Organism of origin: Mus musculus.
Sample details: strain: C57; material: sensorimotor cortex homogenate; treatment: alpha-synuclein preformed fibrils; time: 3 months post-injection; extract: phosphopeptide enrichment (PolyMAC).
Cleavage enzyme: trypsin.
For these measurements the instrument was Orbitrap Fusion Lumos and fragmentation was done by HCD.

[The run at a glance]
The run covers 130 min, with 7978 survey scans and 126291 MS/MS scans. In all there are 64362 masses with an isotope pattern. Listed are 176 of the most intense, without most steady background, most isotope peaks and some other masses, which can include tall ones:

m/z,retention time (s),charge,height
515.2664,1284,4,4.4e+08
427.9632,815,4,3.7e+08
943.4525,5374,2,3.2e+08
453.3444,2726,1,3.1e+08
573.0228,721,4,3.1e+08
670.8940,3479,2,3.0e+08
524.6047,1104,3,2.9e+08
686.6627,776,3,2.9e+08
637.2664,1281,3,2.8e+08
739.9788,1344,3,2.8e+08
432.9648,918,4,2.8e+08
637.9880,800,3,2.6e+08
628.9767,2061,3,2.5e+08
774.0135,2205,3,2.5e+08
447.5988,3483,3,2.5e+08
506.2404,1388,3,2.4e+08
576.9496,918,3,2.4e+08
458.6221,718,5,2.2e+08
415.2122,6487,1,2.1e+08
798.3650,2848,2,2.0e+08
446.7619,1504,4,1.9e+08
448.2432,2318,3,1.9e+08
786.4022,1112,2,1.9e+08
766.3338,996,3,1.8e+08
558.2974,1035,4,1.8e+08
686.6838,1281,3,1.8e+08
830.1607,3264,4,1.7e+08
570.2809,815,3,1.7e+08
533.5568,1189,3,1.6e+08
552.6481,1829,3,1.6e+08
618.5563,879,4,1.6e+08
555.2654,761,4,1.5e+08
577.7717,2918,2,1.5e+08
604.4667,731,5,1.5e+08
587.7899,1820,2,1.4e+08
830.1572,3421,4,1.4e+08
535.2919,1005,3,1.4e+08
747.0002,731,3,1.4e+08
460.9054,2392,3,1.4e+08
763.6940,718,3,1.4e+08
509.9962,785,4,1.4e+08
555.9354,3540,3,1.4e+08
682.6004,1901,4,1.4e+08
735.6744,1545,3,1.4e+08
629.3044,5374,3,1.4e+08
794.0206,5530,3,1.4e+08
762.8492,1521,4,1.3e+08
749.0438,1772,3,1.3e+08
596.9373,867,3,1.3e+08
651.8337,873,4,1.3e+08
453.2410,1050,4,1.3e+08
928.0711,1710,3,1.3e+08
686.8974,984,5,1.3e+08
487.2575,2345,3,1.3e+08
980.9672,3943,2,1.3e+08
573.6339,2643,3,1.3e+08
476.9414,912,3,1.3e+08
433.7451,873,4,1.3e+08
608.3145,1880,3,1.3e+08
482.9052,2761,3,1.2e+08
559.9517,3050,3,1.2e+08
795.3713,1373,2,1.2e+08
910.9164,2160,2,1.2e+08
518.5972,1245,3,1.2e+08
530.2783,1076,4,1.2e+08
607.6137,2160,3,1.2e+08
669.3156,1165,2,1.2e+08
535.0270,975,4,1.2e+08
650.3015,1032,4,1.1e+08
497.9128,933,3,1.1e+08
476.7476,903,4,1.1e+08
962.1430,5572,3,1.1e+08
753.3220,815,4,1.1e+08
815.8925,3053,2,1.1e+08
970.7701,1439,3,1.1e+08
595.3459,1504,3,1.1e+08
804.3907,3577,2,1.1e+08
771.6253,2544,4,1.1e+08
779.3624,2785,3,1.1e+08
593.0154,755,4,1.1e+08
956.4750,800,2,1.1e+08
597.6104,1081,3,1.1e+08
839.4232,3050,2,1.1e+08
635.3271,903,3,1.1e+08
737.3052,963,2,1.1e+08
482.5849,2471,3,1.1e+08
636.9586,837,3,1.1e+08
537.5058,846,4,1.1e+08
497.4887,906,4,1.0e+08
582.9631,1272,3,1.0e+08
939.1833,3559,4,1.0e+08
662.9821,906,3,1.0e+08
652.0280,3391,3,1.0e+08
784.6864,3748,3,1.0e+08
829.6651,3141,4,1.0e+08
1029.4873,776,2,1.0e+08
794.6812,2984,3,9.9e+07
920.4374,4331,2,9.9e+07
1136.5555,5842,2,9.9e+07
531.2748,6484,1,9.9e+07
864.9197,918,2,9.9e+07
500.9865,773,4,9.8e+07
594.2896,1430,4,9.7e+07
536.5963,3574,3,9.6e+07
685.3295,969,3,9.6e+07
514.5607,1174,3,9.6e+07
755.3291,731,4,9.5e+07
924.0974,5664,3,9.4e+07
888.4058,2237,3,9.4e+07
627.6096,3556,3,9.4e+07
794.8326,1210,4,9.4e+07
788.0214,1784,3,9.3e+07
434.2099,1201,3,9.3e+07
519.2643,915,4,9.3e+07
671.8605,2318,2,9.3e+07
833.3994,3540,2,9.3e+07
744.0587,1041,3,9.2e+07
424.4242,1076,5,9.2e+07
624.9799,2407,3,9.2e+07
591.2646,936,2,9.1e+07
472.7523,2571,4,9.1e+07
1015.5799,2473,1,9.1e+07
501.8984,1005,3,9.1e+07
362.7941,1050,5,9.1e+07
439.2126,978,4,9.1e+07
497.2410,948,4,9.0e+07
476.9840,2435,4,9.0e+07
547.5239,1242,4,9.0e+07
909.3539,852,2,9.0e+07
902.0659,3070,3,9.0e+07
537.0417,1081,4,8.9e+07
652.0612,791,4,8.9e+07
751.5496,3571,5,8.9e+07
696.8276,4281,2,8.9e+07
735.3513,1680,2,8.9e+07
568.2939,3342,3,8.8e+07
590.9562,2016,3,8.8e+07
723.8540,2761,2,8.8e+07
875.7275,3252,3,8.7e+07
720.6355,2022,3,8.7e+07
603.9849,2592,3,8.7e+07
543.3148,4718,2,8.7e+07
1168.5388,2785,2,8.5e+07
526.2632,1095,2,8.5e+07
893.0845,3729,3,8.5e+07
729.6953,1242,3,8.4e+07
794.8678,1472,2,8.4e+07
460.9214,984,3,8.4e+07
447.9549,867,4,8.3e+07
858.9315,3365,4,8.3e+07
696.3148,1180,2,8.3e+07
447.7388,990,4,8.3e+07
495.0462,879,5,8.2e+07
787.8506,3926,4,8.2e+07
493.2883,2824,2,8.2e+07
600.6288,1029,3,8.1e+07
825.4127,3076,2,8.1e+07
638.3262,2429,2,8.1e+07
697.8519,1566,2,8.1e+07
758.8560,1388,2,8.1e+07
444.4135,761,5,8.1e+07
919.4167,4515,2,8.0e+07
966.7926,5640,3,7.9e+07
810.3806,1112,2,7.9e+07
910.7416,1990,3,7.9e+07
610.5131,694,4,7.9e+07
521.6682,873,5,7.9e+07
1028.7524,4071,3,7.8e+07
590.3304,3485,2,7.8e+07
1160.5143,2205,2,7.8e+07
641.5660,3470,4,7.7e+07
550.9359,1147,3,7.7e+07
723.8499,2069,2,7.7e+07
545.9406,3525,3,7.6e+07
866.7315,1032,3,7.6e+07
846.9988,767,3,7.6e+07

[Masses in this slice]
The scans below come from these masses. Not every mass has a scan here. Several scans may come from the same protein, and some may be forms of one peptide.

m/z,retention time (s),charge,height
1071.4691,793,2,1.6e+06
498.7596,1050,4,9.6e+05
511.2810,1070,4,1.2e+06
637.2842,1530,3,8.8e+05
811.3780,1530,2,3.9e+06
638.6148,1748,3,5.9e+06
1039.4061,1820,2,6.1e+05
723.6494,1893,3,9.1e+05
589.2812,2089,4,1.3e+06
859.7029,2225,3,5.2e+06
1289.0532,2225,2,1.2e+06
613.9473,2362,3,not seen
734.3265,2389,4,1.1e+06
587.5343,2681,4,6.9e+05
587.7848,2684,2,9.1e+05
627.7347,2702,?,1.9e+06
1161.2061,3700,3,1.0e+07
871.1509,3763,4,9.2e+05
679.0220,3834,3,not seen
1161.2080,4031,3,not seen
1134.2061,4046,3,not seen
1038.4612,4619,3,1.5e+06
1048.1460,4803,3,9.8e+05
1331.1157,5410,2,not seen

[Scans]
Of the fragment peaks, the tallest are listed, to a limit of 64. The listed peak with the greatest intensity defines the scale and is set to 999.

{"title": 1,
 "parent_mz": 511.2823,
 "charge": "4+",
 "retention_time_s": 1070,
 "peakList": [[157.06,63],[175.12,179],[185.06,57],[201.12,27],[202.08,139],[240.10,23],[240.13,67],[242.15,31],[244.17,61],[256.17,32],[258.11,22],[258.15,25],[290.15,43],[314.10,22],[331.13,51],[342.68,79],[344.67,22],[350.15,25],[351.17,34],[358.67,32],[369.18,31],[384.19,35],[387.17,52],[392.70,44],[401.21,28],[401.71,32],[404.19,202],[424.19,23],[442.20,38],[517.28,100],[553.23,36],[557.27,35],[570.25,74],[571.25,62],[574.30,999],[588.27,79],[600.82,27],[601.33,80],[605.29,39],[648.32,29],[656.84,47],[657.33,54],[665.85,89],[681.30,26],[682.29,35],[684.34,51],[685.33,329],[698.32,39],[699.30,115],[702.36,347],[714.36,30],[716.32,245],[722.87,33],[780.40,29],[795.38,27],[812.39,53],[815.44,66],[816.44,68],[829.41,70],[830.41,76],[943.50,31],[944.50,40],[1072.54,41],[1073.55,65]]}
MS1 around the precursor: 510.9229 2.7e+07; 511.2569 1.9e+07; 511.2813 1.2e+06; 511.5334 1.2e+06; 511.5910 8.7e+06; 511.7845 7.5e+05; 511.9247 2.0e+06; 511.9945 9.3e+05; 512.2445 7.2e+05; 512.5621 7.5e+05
Ion assignments: 175.12: y1; 201.12: int SI; 242.15: int LQ; 290.15: y2; 342.68: y6-H2O^2; 387.17: y3-NH3; 404.19: y3; 517.28: y4; 557.27: y5-NH3; 574.30: y5; 684.34: y6-H2O; 685.33: y6-NH3; 702.36: y6; 830.41: y7; 943.50: y8
Peptide call: AM[+15.9949]SIAQRVLLLQQGLNDR 90%

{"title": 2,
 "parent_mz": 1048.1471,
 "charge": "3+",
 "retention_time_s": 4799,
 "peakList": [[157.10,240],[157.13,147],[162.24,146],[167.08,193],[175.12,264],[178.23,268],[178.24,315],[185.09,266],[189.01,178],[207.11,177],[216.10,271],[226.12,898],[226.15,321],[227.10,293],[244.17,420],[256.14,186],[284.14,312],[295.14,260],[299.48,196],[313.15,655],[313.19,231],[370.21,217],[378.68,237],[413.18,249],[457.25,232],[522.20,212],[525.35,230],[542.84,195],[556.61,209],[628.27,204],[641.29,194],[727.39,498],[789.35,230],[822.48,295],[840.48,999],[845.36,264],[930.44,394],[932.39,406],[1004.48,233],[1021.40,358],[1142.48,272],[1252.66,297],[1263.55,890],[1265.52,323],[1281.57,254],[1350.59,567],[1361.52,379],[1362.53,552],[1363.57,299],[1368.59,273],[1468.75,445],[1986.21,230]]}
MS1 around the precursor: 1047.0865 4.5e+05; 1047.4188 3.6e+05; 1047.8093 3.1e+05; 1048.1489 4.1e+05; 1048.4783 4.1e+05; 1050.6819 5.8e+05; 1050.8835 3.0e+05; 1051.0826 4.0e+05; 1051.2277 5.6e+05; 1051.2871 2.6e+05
Ion assignments: 157.10: b3^2; 216.10: int GAS; 226.15: b2; 244.17: y2; 295.14: int SPQ-H2O; 313.15: int SPQ; 313.19: b3; 370.21: y4-H3PO4; 413.18: int PWE; 457.25: y5-H3PO4; 628.27: int PWEGAS; 727.39: b7; 840.48: b8; 845.36: y9-H3PO4; 932.39: y10-H3PO4; 1252.66: b11; 1263.55: y13-H3PO4; 1350.59: y14-H3PO4; 1361.52: y13; 1362.53: y13+i
Peptide call: KPSLVSDLPWEGASPQSPSFSGSEDSGS[+79.9663]PK as its M+2 isotope 85%; else KPSLVSDLPWEGASPQSPSFSGSEDS[+79.9663]GSPK as its M+2 isotope 5%
Too few site-determining ions to place the modification firmly.

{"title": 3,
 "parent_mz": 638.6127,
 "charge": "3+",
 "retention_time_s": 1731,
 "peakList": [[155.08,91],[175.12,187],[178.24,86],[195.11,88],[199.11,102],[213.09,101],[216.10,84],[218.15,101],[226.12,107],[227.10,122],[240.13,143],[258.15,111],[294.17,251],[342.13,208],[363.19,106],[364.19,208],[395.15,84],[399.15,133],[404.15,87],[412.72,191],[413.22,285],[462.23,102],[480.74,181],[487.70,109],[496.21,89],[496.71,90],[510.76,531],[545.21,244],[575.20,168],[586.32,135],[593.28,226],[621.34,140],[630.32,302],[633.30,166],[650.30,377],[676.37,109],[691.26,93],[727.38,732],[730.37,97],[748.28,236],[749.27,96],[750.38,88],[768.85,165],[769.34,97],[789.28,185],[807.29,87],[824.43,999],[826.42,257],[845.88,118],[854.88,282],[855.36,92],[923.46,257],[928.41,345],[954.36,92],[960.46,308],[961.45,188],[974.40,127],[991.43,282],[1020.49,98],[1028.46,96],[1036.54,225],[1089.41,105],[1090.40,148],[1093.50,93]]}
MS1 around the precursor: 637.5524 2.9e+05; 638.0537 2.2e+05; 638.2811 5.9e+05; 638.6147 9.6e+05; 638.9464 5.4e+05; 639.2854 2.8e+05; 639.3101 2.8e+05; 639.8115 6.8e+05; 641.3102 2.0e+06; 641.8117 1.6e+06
Ion assignments: 395.15: b7-H2O^2; 404.15: b7^2; 462.23: y4; 480.74: y9^2; 575.20: b5; 730.37: y7-H2O; 789.28: b7-H2O; 807.29: b7; 954.36: b8; 960.46: y9
Peptide call: HGYGC[+57.0215]MTFPDGTKEEGK 90%

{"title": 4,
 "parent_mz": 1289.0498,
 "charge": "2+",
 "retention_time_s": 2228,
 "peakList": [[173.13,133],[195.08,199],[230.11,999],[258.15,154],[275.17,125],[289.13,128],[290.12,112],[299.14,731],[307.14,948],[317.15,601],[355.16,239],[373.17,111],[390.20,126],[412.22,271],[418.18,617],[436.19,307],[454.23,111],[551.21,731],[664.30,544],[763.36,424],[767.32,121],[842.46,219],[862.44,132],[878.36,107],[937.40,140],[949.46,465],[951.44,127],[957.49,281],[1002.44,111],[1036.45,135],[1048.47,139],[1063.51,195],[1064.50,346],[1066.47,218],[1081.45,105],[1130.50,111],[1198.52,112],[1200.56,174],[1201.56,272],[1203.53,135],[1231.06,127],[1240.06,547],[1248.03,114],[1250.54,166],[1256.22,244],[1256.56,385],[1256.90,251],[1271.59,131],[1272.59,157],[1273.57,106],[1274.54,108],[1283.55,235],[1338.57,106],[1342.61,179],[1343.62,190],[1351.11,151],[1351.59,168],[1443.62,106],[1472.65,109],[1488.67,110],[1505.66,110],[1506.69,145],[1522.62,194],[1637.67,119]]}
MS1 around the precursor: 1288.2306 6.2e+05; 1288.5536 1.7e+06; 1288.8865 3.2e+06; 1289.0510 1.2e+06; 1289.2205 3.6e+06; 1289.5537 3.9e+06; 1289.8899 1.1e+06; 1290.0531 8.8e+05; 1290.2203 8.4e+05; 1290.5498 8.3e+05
Ion assignments: 258.15: a3; 275.17: y2; 355.16: b4-H2O; 373.17: b4; 390.20: y3; 454.23: b5-H2O; 664.30: b13-H3PO4^2; 767.32: y6; 842.46: b8; 878.36: y7-NH3; 957.49: b9; 1240.06: parent-H3PO4^2; 1522.62: y13-H3PO4; 1637.67: y14-H3PO4
Peptide call: ADVSVEKLDGES[+79.9663]DKEQFDDDQK 90%

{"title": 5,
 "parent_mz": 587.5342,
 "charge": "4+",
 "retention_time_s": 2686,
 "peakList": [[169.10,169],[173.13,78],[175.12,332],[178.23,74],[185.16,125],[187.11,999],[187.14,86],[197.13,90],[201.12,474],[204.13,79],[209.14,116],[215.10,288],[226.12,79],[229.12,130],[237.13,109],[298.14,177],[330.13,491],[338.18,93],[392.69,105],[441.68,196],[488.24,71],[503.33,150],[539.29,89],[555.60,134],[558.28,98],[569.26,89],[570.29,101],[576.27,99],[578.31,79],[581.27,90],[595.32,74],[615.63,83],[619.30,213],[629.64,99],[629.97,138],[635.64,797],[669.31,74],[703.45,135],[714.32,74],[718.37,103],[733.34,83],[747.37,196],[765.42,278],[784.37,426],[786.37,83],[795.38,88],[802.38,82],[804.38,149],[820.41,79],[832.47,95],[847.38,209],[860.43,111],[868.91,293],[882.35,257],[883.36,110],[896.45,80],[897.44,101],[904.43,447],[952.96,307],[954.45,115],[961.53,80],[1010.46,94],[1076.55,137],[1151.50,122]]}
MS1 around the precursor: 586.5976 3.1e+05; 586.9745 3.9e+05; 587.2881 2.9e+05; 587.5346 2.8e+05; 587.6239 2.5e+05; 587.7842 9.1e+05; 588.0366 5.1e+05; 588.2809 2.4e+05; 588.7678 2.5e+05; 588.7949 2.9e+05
Ion assignments: 169.10: int PA; 173.13: int SL-CO; 175.12: y1; 187.11: a2; 201.12: int SL; 215.10: b2; 229.12: int DL; 298.14: int PAE; 330.13: b3; 503.33: y4; 635.64: y16^3; 703.45: y6; 747.37: y12^2; 795.38: y13-H2O^2; 804.38: y13^2; 868.91: y14^2; 904.43: y15^2; 952.96: y16^2; 961.53: y8; 1076.55: y9
Peptide call: DVDLPAENC[+57.0215]EKDEESLSLKR 99%

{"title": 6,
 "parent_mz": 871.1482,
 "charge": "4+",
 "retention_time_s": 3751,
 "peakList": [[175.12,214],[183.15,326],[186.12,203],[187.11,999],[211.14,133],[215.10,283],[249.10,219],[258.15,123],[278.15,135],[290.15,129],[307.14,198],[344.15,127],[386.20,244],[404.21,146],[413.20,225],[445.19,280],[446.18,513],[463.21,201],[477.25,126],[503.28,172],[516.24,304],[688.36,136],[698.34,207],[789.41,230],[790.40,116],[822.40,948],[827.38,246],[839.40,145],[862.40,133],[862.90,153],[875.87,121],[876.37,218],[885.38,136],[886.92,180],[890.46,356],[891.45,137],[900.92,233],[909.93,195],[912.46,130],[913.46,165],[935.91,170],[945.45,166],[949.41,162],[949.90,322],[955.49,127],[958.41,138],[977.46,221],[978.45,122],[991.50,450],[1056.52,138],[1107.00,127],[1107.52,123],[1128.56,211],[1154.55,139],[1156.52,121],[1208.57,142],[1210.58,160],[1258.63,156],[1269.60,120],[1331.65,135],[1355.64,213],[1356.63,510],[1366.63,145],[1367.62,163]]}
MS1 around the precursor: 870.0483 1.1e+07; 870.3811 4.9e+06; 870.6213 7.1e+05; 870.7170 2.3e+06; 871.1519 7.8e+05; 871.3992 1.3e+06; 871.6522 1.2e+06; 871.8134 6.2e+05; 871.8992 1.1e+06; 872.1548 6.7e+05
Ion assignments: 249.10: b2-NH3; 258.15: y2-NH3; 386.20: y3-H2O; 404.21: y3; 413.20: int PISD; 463.21: b5-H3PO4; 503.28: y4; 688.36: y6; 789.41: y7; 875.87: b17-H2O^2; 876.37: b17-NH3^2; 890.46: y8; 949.41: b18-H2O^2; 949.90: b18-NH3^2; 958.41: b18^2; 991.50: y9; 1107.00: b21^2; 1269.60: y11; 1355.64: y25-NH3^2; 1356.63: y12
Peptide call: QHAGS[+79.9663]PPTDMRPAPTSGFPISDYTTTNAVEQK 85%

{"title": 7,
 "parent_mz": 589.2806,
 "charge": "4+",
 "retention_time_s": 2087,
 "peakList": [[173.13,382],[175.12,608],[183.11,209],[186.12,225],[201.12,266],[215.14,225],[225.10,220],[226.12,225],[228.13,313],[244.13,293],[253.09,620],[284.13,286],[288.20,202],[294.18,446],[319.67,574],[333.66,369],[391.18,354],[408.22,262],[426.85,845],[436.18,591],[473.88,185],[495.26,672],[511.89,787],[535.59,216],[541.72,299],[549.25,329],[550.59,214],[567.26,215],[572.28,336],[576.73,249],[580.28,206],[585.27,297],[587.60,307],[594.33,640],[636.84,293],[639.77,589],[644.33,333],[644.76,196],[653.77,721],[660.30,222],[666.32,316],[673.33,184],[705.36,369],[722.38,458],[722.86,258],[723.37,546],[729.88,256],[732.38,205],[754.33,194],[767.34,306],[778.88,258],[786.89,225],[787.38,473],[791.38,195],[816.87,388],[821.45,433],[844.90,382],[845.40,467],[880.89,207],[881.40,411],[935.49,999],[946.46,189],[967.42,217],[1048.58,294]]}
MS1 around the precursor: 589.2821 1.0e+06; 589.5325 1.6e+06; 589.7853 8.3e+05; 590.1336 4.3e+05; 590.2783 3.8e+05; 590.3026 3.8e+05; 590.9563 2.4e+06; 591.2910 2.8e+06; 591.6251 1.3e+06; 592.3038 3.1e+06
Ion assignments: 186.12: int GK; 225.10: a2; 228.13: int LN; 253.09: b2; 284.13: b5^2; 294.18: y2; 333.66: b6^2; 391.18: b7^2; 408.22: y3; 436.18: b12^3; 473.88: b13^3; 495.26: y4; 511.89: b14^3; 541.72: b10^2; 549.25: b5-H2O; 567.26: b5; 576.73: b11-NH3^2; 587.60: b16^3; 594.33: y5; 636.84: y11^2; 644.76: b12-H2O^2; 653.77: b12^2; 666.32: b6; 705.36: y6-NH3; 722.38: y6; 722.86: y13^2; 767.34: b14^2; 778.88: y14-NH3^2; 787.38: y14^2; 816.87: b15^2; 821.45: y7; 844.90: y15^2; 845.40: y15^2+i; 880.89: b16^2; 881.40: b16^2+i; 935.49: y8; 967.42: b9; 1048.58: y9
Peptide call: HDGKEVDEGDSHLNVQVSNFK 99%

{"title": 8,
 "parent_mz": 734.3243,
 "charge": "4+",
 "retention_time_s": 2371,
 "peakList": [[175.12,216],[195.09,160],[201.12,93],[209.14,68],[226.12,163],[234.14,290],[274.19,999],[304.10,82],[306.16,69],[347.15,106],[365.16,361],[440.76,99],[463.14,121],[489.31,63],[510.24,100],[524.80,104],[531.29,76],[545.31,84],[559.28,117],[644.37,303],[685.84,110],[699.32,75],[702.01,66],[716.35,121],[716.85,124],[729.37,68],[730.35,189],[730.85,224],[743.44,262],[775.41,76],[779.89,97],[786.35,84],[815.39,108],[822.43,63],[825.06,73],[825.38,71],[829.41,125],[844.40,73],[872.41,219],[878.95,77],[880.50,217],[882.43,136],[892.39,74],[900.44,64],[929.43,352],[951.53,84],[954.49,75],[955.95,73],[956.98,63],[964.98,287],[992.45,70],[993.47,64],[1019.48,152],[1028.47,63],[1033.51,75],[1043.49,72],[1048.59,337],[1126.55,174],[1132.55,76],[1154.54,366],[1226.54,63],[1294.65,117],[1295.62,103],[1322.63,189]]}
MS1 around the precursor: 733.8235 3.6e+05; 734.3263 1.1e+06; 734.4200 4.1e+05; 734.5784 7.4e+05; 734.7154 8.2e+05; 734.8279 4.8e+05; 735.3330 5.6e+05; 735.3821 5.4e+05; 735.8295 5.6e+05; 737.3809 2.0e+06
Ion assignments: 195.09: b2; 201.12: y4-NH3^2; 234.14: y2; 365.16: b4-H3PO4; 463.14: b4; 489.31: y5; 510.24: y9^2; 825.38: y15^2; 882.43: y8; 1019.48: y9; 1132.55: y10
Peptide call: HGS[+79.9663]TPPGDNKDVEDSSVIHYDDAAISK 45%; else HGST[+79.9663]PPGDNKDVEDSSVIHYDDAAISK 45%
Too few site-determining ions to place the modification firmly.

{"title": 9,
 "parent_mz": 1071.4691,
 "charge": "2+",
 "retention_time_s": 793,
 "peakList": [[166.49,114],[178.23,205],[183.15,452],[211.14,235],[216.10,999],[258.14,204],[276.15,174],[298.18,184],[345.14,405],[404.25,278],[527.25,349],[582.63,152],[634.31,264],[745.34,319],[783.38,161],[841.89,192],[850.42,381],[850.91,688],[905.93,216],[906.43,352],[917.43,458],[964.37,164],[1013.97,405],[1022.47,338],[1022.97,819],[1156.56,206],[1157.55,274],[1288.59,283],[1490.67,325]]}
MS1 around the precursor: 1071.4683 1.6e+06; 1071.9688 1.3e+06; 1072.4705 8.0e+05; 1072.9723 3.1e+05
Ion assignments: 183.15: int PI-CO; 211.14: int PI; 216.10: b2; 258.14: y2-H2O; 276.15: y2; 298.18: int PIS; 345.14: b3; 404.25: y3; 745.34: y13-H3PO4^2; 850.42: y15-H3PO4^2; 917.43: y8-H3PO4; 1022.47: parent-H3PO4^2; 1022.97: parent-H3PO4^2+i; 1288.59: y11-H3PO4
Peptide call: SQEPISNDQKVS[+79.9663]DDDKEK 85%

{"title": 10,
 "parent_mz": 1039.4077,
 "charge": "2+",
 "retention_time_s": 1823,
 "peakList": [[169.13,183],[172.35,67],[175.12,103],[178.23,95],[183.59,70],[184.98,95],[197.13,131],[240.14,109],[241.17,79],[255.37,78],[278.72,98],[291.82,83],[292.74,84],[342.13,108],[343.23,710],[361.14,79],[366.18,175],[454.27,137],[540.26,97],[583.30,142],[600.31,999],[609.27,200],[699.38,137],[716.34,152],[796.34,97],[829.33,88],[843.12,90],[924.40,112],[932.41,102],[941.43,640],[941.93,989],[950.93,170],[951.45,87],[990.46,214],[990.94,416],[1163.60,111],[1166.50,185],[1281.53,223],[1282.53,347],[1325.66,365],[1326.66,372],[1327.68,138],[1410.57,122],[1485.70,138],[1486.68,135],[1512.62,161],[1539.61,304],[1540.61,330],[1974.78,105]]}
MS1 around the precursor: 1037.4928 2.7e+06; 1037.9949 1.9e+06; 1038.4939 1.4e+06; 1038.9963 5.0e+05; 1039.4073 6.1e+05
Ion assignments: no ion series assigned
Peptide call: no confident match

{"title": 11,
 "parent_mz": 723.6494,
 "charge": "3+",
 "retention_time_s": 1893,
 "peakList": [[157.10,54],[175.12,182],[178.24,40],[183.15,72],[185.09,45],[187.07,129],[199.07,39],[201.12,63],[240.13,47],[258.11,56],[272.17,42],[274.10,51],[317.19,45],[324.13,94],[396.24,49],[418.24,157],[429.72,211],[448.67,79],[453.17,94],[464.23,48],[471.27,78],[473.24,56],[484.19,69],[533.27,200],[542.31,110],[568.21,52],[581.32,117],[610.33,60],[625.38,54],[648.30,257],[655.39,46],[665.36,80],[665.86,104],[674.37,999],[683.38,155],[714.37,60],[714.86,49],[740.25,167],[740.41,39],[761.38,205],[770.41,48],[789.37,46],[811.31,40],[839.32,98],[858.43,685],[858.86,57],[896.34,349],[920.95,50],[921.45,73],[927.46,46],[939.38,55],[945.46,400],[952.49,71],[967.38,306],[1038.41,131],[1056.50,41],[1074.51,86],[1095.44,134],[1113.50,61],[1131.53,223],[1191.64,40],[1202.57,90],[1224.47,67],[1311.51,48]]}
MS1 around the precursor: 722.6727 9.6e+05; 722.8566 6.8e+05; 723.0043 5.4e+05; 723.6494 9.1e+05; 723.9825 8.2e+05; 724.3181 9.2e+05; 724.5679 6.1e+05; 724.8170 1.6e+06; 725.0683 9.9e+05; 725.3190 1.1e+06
Ion assignments: 157.10: int VG; 175.12: y1; 185.09: int SP; 187.07: b2; 258.11: int AGE; 274.10: int GES; 317.19: y3; 324.13: b3; 418.24: y4; 429.72: y8^2; 448.67: b9^2; 453.17: b4; 464.23: y9-H2O^2; 473.24: y9^2; 484.19: b10^2; 533.27: y5; 568.21: b5; 648.30: y6; 740.25: b7; 761.38: y7; 839.32: b8; 858.43: y8; 896.34: b9; 927.46: y9-H2O; 939.38: a10; 945.46: y9; 967.38: b10; 1038.41: b11; 1056.50: y10-H2O; 1074.51: y10; 1095.44: b12; 1131.53: y11; 1202.57: y12; 1224.47: b13; 1311.51: b14
Peptide call: DAHEN[+0.9840]GDVGAAGESPLDDTAAR 98%

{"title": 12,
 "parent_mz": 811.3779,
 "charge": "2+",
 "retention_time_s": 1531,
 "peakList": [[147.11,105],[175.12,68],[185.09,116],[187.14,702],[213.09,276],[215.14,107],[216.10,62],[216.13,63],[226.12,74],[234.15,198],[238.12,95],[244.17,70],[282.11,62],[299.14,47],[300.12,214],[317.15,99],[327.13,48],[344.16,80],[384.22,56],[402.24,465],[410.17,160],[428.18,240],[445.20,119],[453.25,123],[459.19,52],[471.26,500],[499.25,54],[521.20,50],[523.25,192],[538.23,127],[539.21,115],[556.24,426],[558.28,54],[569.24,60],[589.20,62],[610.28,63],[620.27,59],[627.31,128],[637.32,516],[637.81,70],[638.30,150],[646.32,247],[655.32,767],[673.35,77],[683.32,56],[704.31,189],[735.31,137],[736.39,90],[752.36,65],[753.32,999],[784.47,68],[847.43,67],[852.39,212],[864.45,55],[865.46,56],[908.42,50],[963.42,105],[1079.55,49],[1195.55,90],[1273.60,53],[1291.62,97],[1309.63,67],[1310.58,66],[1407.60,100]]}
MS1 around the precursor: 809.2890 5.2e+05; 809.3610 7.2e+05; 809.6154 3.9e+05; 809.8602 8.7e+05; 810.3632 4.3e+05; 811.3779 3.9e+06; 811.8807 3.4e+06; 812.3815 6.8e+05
Ion assignments: 147.11: y1; 185.09: int PS; 187.14: a2; 213.09: int PD; 215.14: b2; 216.10: int SQ; 216.13: y2-H2O; 234.15: y2; 282.11: int PDS-H2O; 300.12: int PDS; 344.16: int SQQ; 384.22: y4-H2O; 402.24: y4; 428.18: int PDSQ; 453.25: int QQVP; 459.19: int DSQQ; 471.26: y5-H3PO4; 556.24: int PDSQQ; 558.28: y6-H3PO4; 569.24: y5; 655.32: y13-H3PO4^2; 704.31: y13^2; 735.31: y7-H2O; 752.36: b7-H2O; 753.32: y7; 852.39: y8; 963.42: y9-NH3; 1195.55: y11; 1310.58: y12
Peptide call: TLPDSQQVPSS[+79.9663]PASK 98%

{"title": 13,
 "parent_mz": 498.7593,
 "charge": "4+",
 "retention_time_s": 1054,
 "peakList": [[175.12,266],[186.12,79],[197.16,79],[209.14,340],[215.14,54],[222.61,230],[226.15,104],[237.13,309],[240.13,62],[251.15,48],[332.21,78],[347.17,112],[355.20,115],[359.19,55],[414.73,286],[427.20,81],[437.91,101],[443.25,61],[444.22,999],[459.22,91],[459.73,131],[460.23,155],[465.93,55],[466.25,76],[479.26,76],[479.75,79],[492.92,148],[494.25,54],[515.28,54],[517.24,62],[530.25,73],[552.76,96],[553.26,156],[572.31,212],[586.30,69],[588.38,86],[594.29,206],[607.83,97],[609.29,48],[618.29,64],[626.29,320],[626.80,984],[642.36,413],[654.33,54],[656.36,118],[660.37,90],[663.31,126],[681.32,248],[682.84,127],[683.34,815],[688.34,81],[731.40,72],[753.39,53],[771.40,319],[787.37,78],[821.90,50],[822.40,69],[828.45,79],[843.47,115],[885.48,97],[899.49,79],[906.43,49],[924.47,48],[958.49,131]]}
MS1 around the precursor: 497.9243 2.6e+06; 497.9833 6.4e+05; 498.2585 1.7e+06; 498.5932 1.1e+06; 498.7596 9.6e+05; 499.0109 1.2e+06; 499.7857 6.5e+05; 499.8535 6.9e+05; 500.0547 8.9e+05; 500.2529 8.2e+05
Ion assignments: 175.12: y1; 186.12: int GK; 209.14: a2; 215.14: int TL; 222.61: y4^2; 226.15: int KP; 237.13: b2; 240.13: b4^2; 332.21: b3-H2O; 347.17: y3; 427.20: y4-NH3; 437.91: y13^3; 444.22: y4; 479.26: b4; 479.75: y9^2; 494.25: parent-H2O^4; 572.31: y5; 594.29: b5; 607.83: y12^2; 656.36: y13^2; 663.31: b6-H2O; 681.32: b6; 821.90: y16^2; 822.40: y16^2+i; 843.47: y8; 906.43: b9; 958.49: y9
Peptide call: HVLEDSPAGKN[+0.9840]GTLKPGDR 98%

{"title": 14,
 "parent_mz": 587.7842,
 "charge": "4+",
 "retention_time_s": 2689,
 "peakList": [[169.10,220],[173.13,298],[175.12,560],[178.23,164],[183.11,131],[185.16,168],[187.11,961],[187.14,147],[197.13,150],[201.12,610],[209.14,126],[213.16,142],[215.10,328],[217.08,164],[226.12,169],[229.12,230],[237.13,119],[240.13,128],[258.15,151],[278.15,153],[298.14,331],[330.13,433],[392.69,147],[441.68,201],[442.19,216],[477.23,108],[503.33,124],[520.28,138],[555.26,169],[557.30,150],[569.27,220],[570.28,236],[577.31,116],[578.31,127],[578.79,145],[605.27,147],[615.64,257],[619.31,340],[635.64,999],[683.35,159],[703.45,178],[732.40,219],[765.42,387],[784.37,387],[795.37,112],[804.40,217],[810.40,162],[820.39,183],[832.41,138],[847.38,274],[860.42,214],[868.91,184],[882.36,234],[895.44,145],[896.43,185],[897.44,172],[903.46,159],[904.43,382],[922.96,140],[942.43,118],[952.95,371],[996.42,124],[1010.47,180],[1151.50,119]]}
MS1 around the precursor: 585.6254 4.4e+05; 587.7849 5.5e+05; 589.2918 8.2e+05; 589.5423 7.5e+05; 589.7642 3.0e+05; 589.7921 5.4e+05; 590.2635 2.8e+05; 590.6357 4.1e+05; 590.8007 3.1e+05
Ion assignments: 175.12: y1; 187.11: a2; 215.10: b2; 298.14: int PAE; 330.13: b3; 503.33: y4; 635.64: y16^3; 703.45: y6; 804.40: y13^2; 868.91: y14^2; 904.43: y15^2; 952.95: y16^2; 996.42: b9-H2O
Peptide call: DVDLPAENC[+57.0215]EKDEESLSLKR as its M+1 isotope 90%

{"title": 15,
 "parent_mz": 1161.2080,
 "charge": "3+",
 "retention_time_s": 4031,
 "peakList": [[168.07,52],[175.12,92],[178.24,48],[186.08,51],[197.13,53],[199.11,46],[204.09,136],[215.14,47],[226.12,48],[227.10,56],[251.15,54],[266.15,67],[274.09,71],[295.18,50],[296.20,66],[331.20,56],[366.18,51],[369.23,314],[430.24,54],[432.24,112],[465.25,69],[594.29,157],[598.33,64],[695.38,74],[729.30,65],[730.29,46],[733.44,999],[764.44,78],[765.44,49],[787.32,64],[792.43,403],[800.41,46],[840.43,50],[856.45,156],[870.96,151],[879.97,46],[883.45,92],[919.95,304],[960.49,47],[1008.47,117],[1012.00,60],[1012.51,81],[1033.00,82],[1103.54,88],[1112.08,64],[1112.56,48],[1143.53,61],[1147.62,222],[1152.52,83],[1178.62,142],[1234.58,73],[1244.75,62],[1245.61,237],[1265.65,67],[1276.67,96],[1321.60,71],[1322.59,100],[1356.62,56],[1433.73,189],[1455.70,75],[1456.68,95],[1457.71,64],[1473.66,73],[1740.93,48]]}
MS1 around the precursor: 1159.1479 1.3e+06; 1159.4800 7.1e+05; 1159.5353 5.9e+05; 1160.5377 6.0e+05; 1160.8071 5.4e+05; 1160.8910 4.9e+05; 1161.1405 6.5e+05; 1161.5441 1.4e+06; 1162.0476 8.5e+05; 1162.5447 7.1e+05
Ion assignments: 175.12: y1; 430.24: y4; 598.33: y6; 695.38: y7; 792.43: y8; 883.45: b9-H3PO4; 1178.62: y12; 1265.65: y13; 1433.73: y15
Peptide call: KGTTPSDLT[+79.9663]PDDS[+79.9663]PLQSFPASPTSTPPPAPASR as its M+1 isotope 50%; else KGTTPSDLT[+79.9663]PDDSPLQS[+79.9663]FPASPTSTPPPAPASR as its M+1 isotope 10%; else KGTT[+79.9663]PSDLTPDDS[+79.9663]PLQSFPASPTSTPPPAPASR as its M+1 isotope 5%; else KGTTPSDLTPDDS[+79.9663]PLQS[+79.9663]FPASPTSTPPPAPASR as its M+1 isotope 5%
Too few site-determining ions to place the modification firmly.

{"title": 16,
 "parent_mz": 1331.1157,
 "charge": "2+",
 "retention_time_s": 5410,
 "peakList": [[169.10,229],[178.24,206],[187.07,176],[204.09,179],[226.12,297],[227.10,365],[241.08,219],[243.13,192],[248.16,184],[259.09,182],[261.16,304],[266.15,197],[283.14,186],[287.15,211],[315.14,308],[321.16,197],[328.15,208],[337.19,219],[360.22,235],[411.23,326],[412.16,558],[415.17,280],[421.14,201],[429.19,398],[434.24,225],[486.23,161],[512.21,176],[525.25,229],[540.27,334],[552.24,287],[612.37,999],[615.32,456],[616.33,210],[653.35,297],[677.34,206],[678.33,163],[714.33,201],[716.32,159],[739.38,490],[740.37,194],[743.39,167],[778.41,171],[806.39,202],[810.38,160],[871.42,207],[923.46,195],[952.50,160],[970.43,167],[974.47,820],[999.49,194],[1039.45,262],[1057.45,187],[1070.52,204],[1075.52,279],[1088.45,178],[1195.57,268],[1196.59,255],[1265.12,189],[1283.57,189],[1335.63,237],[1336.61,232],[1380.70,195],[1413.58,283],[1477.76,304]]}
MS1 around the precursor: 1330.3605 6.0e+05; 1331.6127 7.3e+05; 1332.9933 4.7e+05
Ion assignments: 248.16: y2; 287.15: a2; 315.14: b2; 411.23: y3; 412.16: b3-NH3; 429.19: b3; 525.25: b4-NH3; 540.27: y4; 653.35: y5; 952.50: y8; 1195.57: y10
Peptide call: QWNLTS[+79.9663]PSEETLNEGEILEYTK 40%; else QWNLTSPSEET[+79.9663]LNEGEILEYTK 25%; else QWNLTSPS[+79.9663]EETLNEGEILEYTK 10%; else QWNLT[+79.9663]SPSEETLNEGEILEYTK 10%
Too few site-determining ions to place the modification firmly.

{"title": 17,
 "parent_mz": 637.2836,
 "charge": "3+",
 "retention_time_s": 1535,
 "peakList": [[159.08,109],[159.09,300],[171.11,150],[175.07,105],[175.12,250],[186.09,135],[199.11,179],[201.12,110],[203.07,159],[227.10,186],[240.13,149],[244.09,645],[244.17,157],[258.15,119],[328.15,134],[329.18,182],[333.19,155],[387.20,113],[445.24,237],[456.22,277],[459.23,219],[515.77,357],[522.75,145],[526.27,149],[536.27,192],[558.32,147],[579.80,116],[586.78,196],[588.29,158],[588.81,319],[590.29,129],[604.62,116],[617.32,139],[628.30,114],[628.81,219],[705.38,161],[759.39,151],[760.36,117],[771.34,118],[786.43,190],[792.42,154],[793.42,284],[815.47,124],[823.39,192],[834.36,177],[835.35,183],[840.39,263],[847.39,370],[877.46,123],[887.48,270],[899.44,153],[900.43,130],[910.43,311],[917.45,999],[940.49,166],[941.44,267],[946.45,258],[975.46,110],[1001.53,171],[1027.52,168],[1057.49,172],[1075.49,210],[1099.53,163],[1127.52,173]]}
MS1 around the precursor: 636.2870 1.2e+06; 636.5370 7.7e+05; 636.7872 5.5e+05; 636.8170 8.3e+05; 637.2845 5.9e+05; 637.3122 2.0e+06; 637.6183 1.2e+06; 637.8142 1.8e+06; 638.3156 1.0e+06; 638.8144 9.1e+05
Ion assignments: 159.09: W immonium; 175.12: y1; 387.20: b3; 456.22: b4-H3PO4; 536.27: y4; 604.62: parent-H3PO4^3; 823.39: y6; 835.35: b7-H2O; 910.43: y7; 1057.49: y8
Peptide call: RTES[+79.9663]PTTFSWTSHHR 90%

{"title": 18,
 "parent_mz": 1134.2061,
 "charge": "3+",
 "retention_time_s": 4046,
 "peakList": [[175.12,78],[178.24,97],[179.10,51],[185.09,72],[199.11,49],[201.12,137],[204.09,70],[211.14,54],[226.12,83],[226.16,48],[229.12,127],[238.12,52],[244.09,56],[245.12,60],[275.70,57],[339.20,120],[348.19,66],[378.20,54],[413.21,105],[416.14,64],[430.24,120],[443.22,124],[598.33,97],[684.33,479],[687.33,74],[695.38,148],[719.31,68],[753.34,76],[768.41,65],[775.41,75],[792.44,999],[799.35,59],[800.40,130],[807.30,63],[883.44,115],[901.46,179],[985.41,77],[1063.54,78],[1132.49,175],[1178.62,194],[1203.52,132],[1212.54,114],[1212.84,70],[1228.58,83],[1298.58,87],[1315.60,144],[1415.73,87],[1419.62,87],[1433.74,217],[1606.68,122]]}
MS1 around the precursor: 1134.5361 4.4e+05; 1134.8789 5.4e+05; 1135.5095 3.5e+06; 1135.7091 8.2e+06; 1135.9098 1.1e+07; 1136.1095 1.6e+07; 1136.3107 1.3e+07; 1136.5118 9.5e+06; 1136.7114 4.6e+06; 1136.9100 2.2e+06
Ion assignments: 175.12: y1; 185.09: int PS; 199.11: int TP; 201.12: int DL-CO; 211.14: int PL; 229.12: int DL; 245.12: y2-NH3; 339.20: int PLQ; 348.19: y7^2; 413.21: y4-NH3; 430.24: y4; 598.33: y6; 687.33: b7; 695.38: y7; 775.41: y8-NH3; 792.44: y8; 883.44: b9-H2O; 901.46: b9; 1178.62: y12; 1228.58: b12; 1298.58: b13-NH3; 1315.60: b13; 1415.73: y15-H2O; 1433.74: y15
Peptide call: KGTTPSDLTPDDSPLQS[+79.9663]FPASPTSTPPPAPASR 45%; else KGTTPSDLTPDDSPLQSFPAS[+79.9663]PTSTPPPAPASR 35%
Too few site-determining ions to place the modification firmly.

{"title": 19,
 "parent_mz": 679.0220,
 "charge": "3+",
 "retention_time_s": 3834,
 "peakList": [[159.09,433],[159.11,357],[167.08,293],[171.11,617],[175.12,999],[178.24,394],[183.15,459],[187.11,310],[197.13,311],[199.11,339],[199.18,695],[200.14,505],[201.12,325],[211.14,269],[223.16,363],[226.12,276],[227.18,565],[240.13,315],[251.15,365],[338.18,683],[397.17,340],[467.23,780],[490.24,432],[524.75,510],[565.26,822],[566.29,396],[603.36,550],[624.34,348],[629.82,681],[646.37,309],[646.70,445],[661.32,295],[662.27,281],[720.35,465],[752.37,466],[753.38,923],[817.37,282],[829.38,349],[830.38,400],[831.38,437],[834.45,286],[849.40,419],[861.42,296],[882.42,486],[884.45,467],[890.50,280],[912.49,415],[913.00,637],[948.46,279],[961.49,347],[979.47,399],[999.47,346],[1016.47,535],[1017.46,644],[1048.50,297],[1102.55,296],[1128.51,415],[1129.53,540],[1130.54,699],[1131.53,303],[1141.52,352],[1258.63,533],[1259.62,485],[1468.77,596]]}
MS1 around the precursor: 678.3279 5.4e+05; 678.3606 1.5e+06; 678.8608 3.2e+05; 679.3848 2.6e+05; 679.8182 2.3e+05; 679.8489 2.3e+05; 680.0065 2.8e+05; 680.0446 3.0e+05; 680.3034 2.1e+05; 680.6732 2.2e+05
Ion assignments: 171.11: b2; 200.14: y2-H2O; 201.12: y2-NH3; 490.24: y9^2; 524.75: y10-H3PO4^2; 624.34: y6; 629.82: y12-H3PO4^2; 646.37: parent-H3PO4^3; 646.70: parent-H3PO4^3+i; 753.38: y7; 834.45: y16-H3PO4^2; 882.42: y8; 912.49: y18-H3PO4^2; 961.49: y18^2; 979.47: y9; 1048.50: y10-H3PO4; 1258.63: y12-H3PO4; 1468.77: y14-H3PO4
Peptide call: IGVAKPLPLS[+79.9663]PEEGYVSAK 99%

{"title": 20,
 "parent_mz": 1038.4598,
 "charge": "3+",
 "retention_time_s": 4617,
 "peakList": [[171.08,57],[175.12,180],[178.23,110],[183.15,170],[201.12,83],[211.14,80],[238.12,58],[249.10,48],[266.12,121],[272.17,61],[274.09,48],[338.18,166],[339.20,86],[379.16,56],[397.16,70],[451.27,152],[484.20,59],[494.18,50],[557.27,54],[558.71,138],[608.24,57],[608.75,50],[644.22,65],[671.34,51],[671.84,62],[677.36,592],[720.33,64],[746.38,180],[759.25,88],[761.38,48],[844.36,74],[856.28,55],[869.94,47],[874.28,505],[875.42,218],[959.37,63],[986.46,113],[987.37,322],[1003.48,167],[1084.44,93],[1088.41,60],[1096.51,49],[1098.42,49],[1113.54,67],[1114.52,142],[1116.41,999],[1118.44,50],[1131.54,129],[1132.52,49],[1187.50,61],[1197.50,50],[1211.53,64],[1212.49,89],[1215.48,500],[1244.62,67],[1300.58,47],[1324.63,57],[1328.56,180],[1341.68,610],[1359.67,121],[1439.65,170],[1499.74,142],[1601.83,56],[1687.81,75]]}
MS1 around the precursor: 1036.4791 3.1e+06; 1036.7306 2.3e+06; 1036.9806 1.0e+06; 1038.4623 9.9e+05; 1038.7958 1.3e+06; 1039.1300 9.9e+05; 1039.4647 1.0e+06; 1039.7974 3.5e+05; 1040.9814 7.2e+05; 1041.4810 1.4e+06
Ion assignments: 175.12: y1; 183.15: int PL-CO; 201.12: int LS; 211.14: int PL; 249.10: b2-NH3; 266.12: b2; 338.18: y2; 339.20: int PLQ; 379.16: b3-H2O; 397.16: b3; 451.27: y3; 484.20: b4; 494.18: b8^2; 558.71: b9^2; 608.24: b10^2; 644.22: b5; 671.34: y11-H3PO4^2; 671.84: y11-H3PO4^2+i; 677.36: y5; 720.33: y11^2; 746.38: y6-H3PO4; 759.25: b6; 844.36: y6; 874.28: b7; 875.42: y7-H3PO4; 959.37: a8; 987.37: b8; 1003.48: y8-H3PO4; 1084.44: y8-NH3; 1088.41: a9; 1116.41: b9; 1131.54: y9-H3PO4; 1212.49: y9-NH3; 1215.48: b10; 1244.62: y10-H3PO4; 1328.56: b11; 1341.68: y11-H3PO4; 1439.65: y11; 1499.74: y13-H3PO4; 1687.81: y15-H3PO4
Peptide call: HQMSC[+57.0215]DDIEVLSTGTPLQQES[+79.9663]PELYR 99%

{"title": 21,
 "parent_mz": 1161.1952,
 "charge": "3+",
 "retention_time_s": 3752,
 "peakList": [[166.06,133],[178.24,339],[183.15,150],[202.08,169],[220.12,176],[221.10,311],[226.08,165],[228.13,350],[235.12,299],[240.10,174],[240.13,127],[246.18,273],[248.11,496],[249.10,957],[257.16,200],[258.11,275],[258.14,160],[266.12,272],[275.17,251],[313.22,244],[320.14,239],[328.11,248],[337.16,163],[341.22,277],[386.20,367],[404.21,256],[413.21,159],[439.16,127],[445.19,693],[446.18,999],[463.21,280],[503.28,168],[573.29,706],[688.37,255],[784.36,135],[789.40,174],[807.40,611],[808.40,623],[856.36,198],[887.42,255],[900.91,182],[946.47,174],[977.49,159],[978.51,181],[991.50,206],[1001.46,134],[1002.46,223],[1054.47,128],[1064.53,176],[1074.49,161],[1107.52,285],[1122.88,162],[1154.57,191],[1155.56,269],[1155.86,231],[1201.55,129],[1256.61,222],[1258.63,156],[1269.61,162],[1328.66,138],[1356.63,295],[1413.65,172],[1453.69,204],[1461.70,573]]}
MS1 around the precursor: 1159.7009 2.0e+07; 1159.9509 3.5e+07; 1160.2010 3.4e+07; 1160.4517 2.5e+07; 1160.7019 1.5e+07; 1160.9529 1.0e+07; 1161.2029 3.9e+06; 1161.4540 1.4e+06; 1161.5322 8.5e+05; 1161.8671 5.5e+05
The same neutral mass as scan 6, at another charge and at about the same time. Recurring here: that scan's y3, y4, y6, y7, y9, y11 and y12.
Ion assignments: 248.11: b2-H2O; 249.10: b2-NH3; 257.16: y2-H2O; 258.14: y2-NH3; 266.12: b2; 275.17: y2; 320.14: b3-NH3; 337.16: b3; 386.20: y3-H2O; 404.21: y3; 463.21: b5-H3PO4; 503.28: y4; 688.37: y6; 789.40: y7; 856.36: b16^2; 991.50: y9; 1054.47: b20-H2O^2; 1154.57: y10; 1269.61: y11; 1356.63: y12
Peptide call: QHAGS[+79.9663]PPTDMRPAPTSGFPISDYTTTNAVEQK 75%; else QHAGSPPT[+79.9663]DMRPAPTSGFPISDYTTTNAVEQK 5%
Too few site-determining ions to place the modification firmly.

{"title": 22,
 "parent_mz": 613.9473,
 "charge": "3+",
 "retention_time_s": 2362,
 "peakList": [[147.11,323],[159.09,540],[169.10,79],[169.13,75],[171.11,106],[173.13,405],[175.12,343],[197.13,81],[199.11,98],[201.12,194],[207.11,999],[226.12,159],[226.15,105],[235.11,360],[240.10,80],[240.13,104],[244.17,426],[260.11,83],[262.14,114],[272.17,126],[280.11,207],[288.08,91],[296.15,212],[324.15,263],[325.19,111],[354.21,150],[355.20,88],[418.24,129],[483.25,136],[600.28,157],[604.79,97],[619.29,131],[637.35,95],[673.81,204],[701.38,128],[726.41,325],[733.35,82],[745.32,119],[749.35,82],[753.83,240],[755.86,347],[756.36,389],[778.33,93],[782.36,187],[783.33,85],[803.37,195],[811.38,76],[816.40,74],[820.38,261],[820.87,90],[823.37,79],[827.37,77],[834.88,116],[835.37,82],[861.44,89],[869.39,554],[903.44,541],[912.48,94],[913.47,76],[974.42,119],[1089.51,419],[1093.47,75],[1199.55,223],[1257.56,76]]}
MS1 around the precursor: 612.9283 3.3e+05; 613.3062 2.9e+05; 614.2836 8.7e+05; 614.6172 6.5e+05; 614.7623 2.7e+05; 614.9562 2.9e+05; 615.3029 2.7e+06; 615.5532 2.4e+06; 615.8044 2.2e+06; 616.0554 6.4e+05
Ion assignments: 147.11: y1; 207.11: a2; 226.15: y2-H2O; 235.11: b2; 244.17: y2; 288.08: int GDD; 354.21: int PQK; 355.20: y3-H2O; 600.28: y11^2; 673.81: y12^2; 726.41: y6; 745.32: y13-NH3^2; 753.83: y13^2; 803.37: y14^2; 912.48: y8; 1199.55: y11
Peptide call: SFVC[+57.0215]FGDDGEPQKEPK 99%

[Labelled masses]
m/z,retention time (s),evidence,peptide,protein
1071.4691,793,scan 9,SQEPISNDQKVS[+79.9663]DDDKEK,Mtdh
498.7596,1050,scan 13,HVLEDSPAGKN[+0.9840]GTLKPGDR,Mpdz
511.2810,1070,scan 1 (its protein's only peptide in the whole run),AM[+15.9949]SIAQRVLLLQQGLNDR,Ncapg (rests on one peptide)
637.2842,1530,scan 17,RTES[+79.9663]PTTFSWTSHHR,Jph3
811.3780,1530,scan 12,TLPDSQQVPSS[+79.9663]PASK,Rgs12
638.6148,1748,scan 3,HGYGC[+57.0215]MTFPDGTKEEGK,Jph3
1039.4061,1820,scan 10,unassigned,-
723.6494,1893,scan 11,DAHEN[+0.9840]GDVGAAGESPLDDTAAR,Gopc
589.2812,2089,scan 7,HDGKEVDEGDSHLNVQVSNFK,a variant or close relative of Mtdh
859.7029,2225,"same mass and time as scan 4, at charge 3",ADVSVEKLDGES[+79.9663]DKEQFDDDQK,Camsap2
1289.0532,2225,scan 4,ADVSVEKLDGES[+79.9663]DKEQFDDDQK,Camsap2
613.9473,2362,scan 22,SFVC[+57.0215]FGDDGEPQKEPK,Camsap2
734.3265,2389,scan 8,HGS[+79.9663]TPPGDNKDVEDSSVIHYDDAAISK (site uncertain),Chd5
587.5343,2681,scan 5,DVDLPAENC[+57.0215]EKDEESLSLKR,Mpdz
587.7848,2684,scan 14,DVDLPAENC[+57.0215]EKDEESLSLKR as its M+1 isotope,Mpdz
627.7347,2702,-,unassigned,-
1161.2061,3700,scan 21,QHAGS[+79.9663]PPTDMRPAPTSGFPISDYTTTNAVEQK (uncertain),"Mpdz, if the peptide is right"
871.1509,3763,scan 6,QHAGS[+79.9663]PPTDMRPAPTSGFPISDYTTTNAVEQK,Mpdz
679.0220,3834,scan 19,IGVAKPLPLS[+79.9663]PEEGYVSAK,Mpdz
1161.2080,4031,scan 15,KGTTPSDLT[+79.9663]PDDS[+79.9663]PLQSFPASPTSTPPPAPASR as its M+1 isotope (uncertain),"Jph3, if the peptide is right"
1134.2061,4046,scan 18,KGTTPSDLTPDDSPLQS[+79.9663]FPASPTSTPPPAPASR (site uncertain),Jph3
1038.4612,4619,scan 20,HQMSC[+57.0215]DDIEVLSTGTPLQQES[+79.9663]PELYR,Jph3
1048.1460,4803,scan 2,KPSLVSDLPWEGASPQSPSFSGSEDSGS[+79.9663]PK as its M+2 isotope (site uncertain),Sntb2
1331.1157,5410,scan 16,QWNLTS[+79.9663]PSEETLNEGEILEYTK (site uncertain),Camsap2

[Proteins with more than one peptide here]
- Scans 3, 17, 18 and 20: 4 peptides of Junctophilin-3 (Jph3, Q9ET77). These scans cover residues 321-337, 437-495 and 575-589 of its 744 residues. Scan 15 may belong here too.
- Scans 4, 16 and 22: 3 peptides of Calmodulin-regulated spectrin-associated protein 2 (Camsap2, Q8C1B1). These scans cover residues 846-867, 1002-1017 and 1109-1130 of its 1461 residues.
- Scans 5, 6, 13, 14 and 19: 4 peptides of Multiple PDZ domain protein (Mpdz, Q8VBX6). These scans cover residues 480-499, 774-792, 904-935 and 1177-1195 of its 2055 residues. Scan 21 may belong here too.
- Scans 7 and 9: 2 peptides of Protein LYRIC (Mtdh, Q80WJ7) or of its close relatives.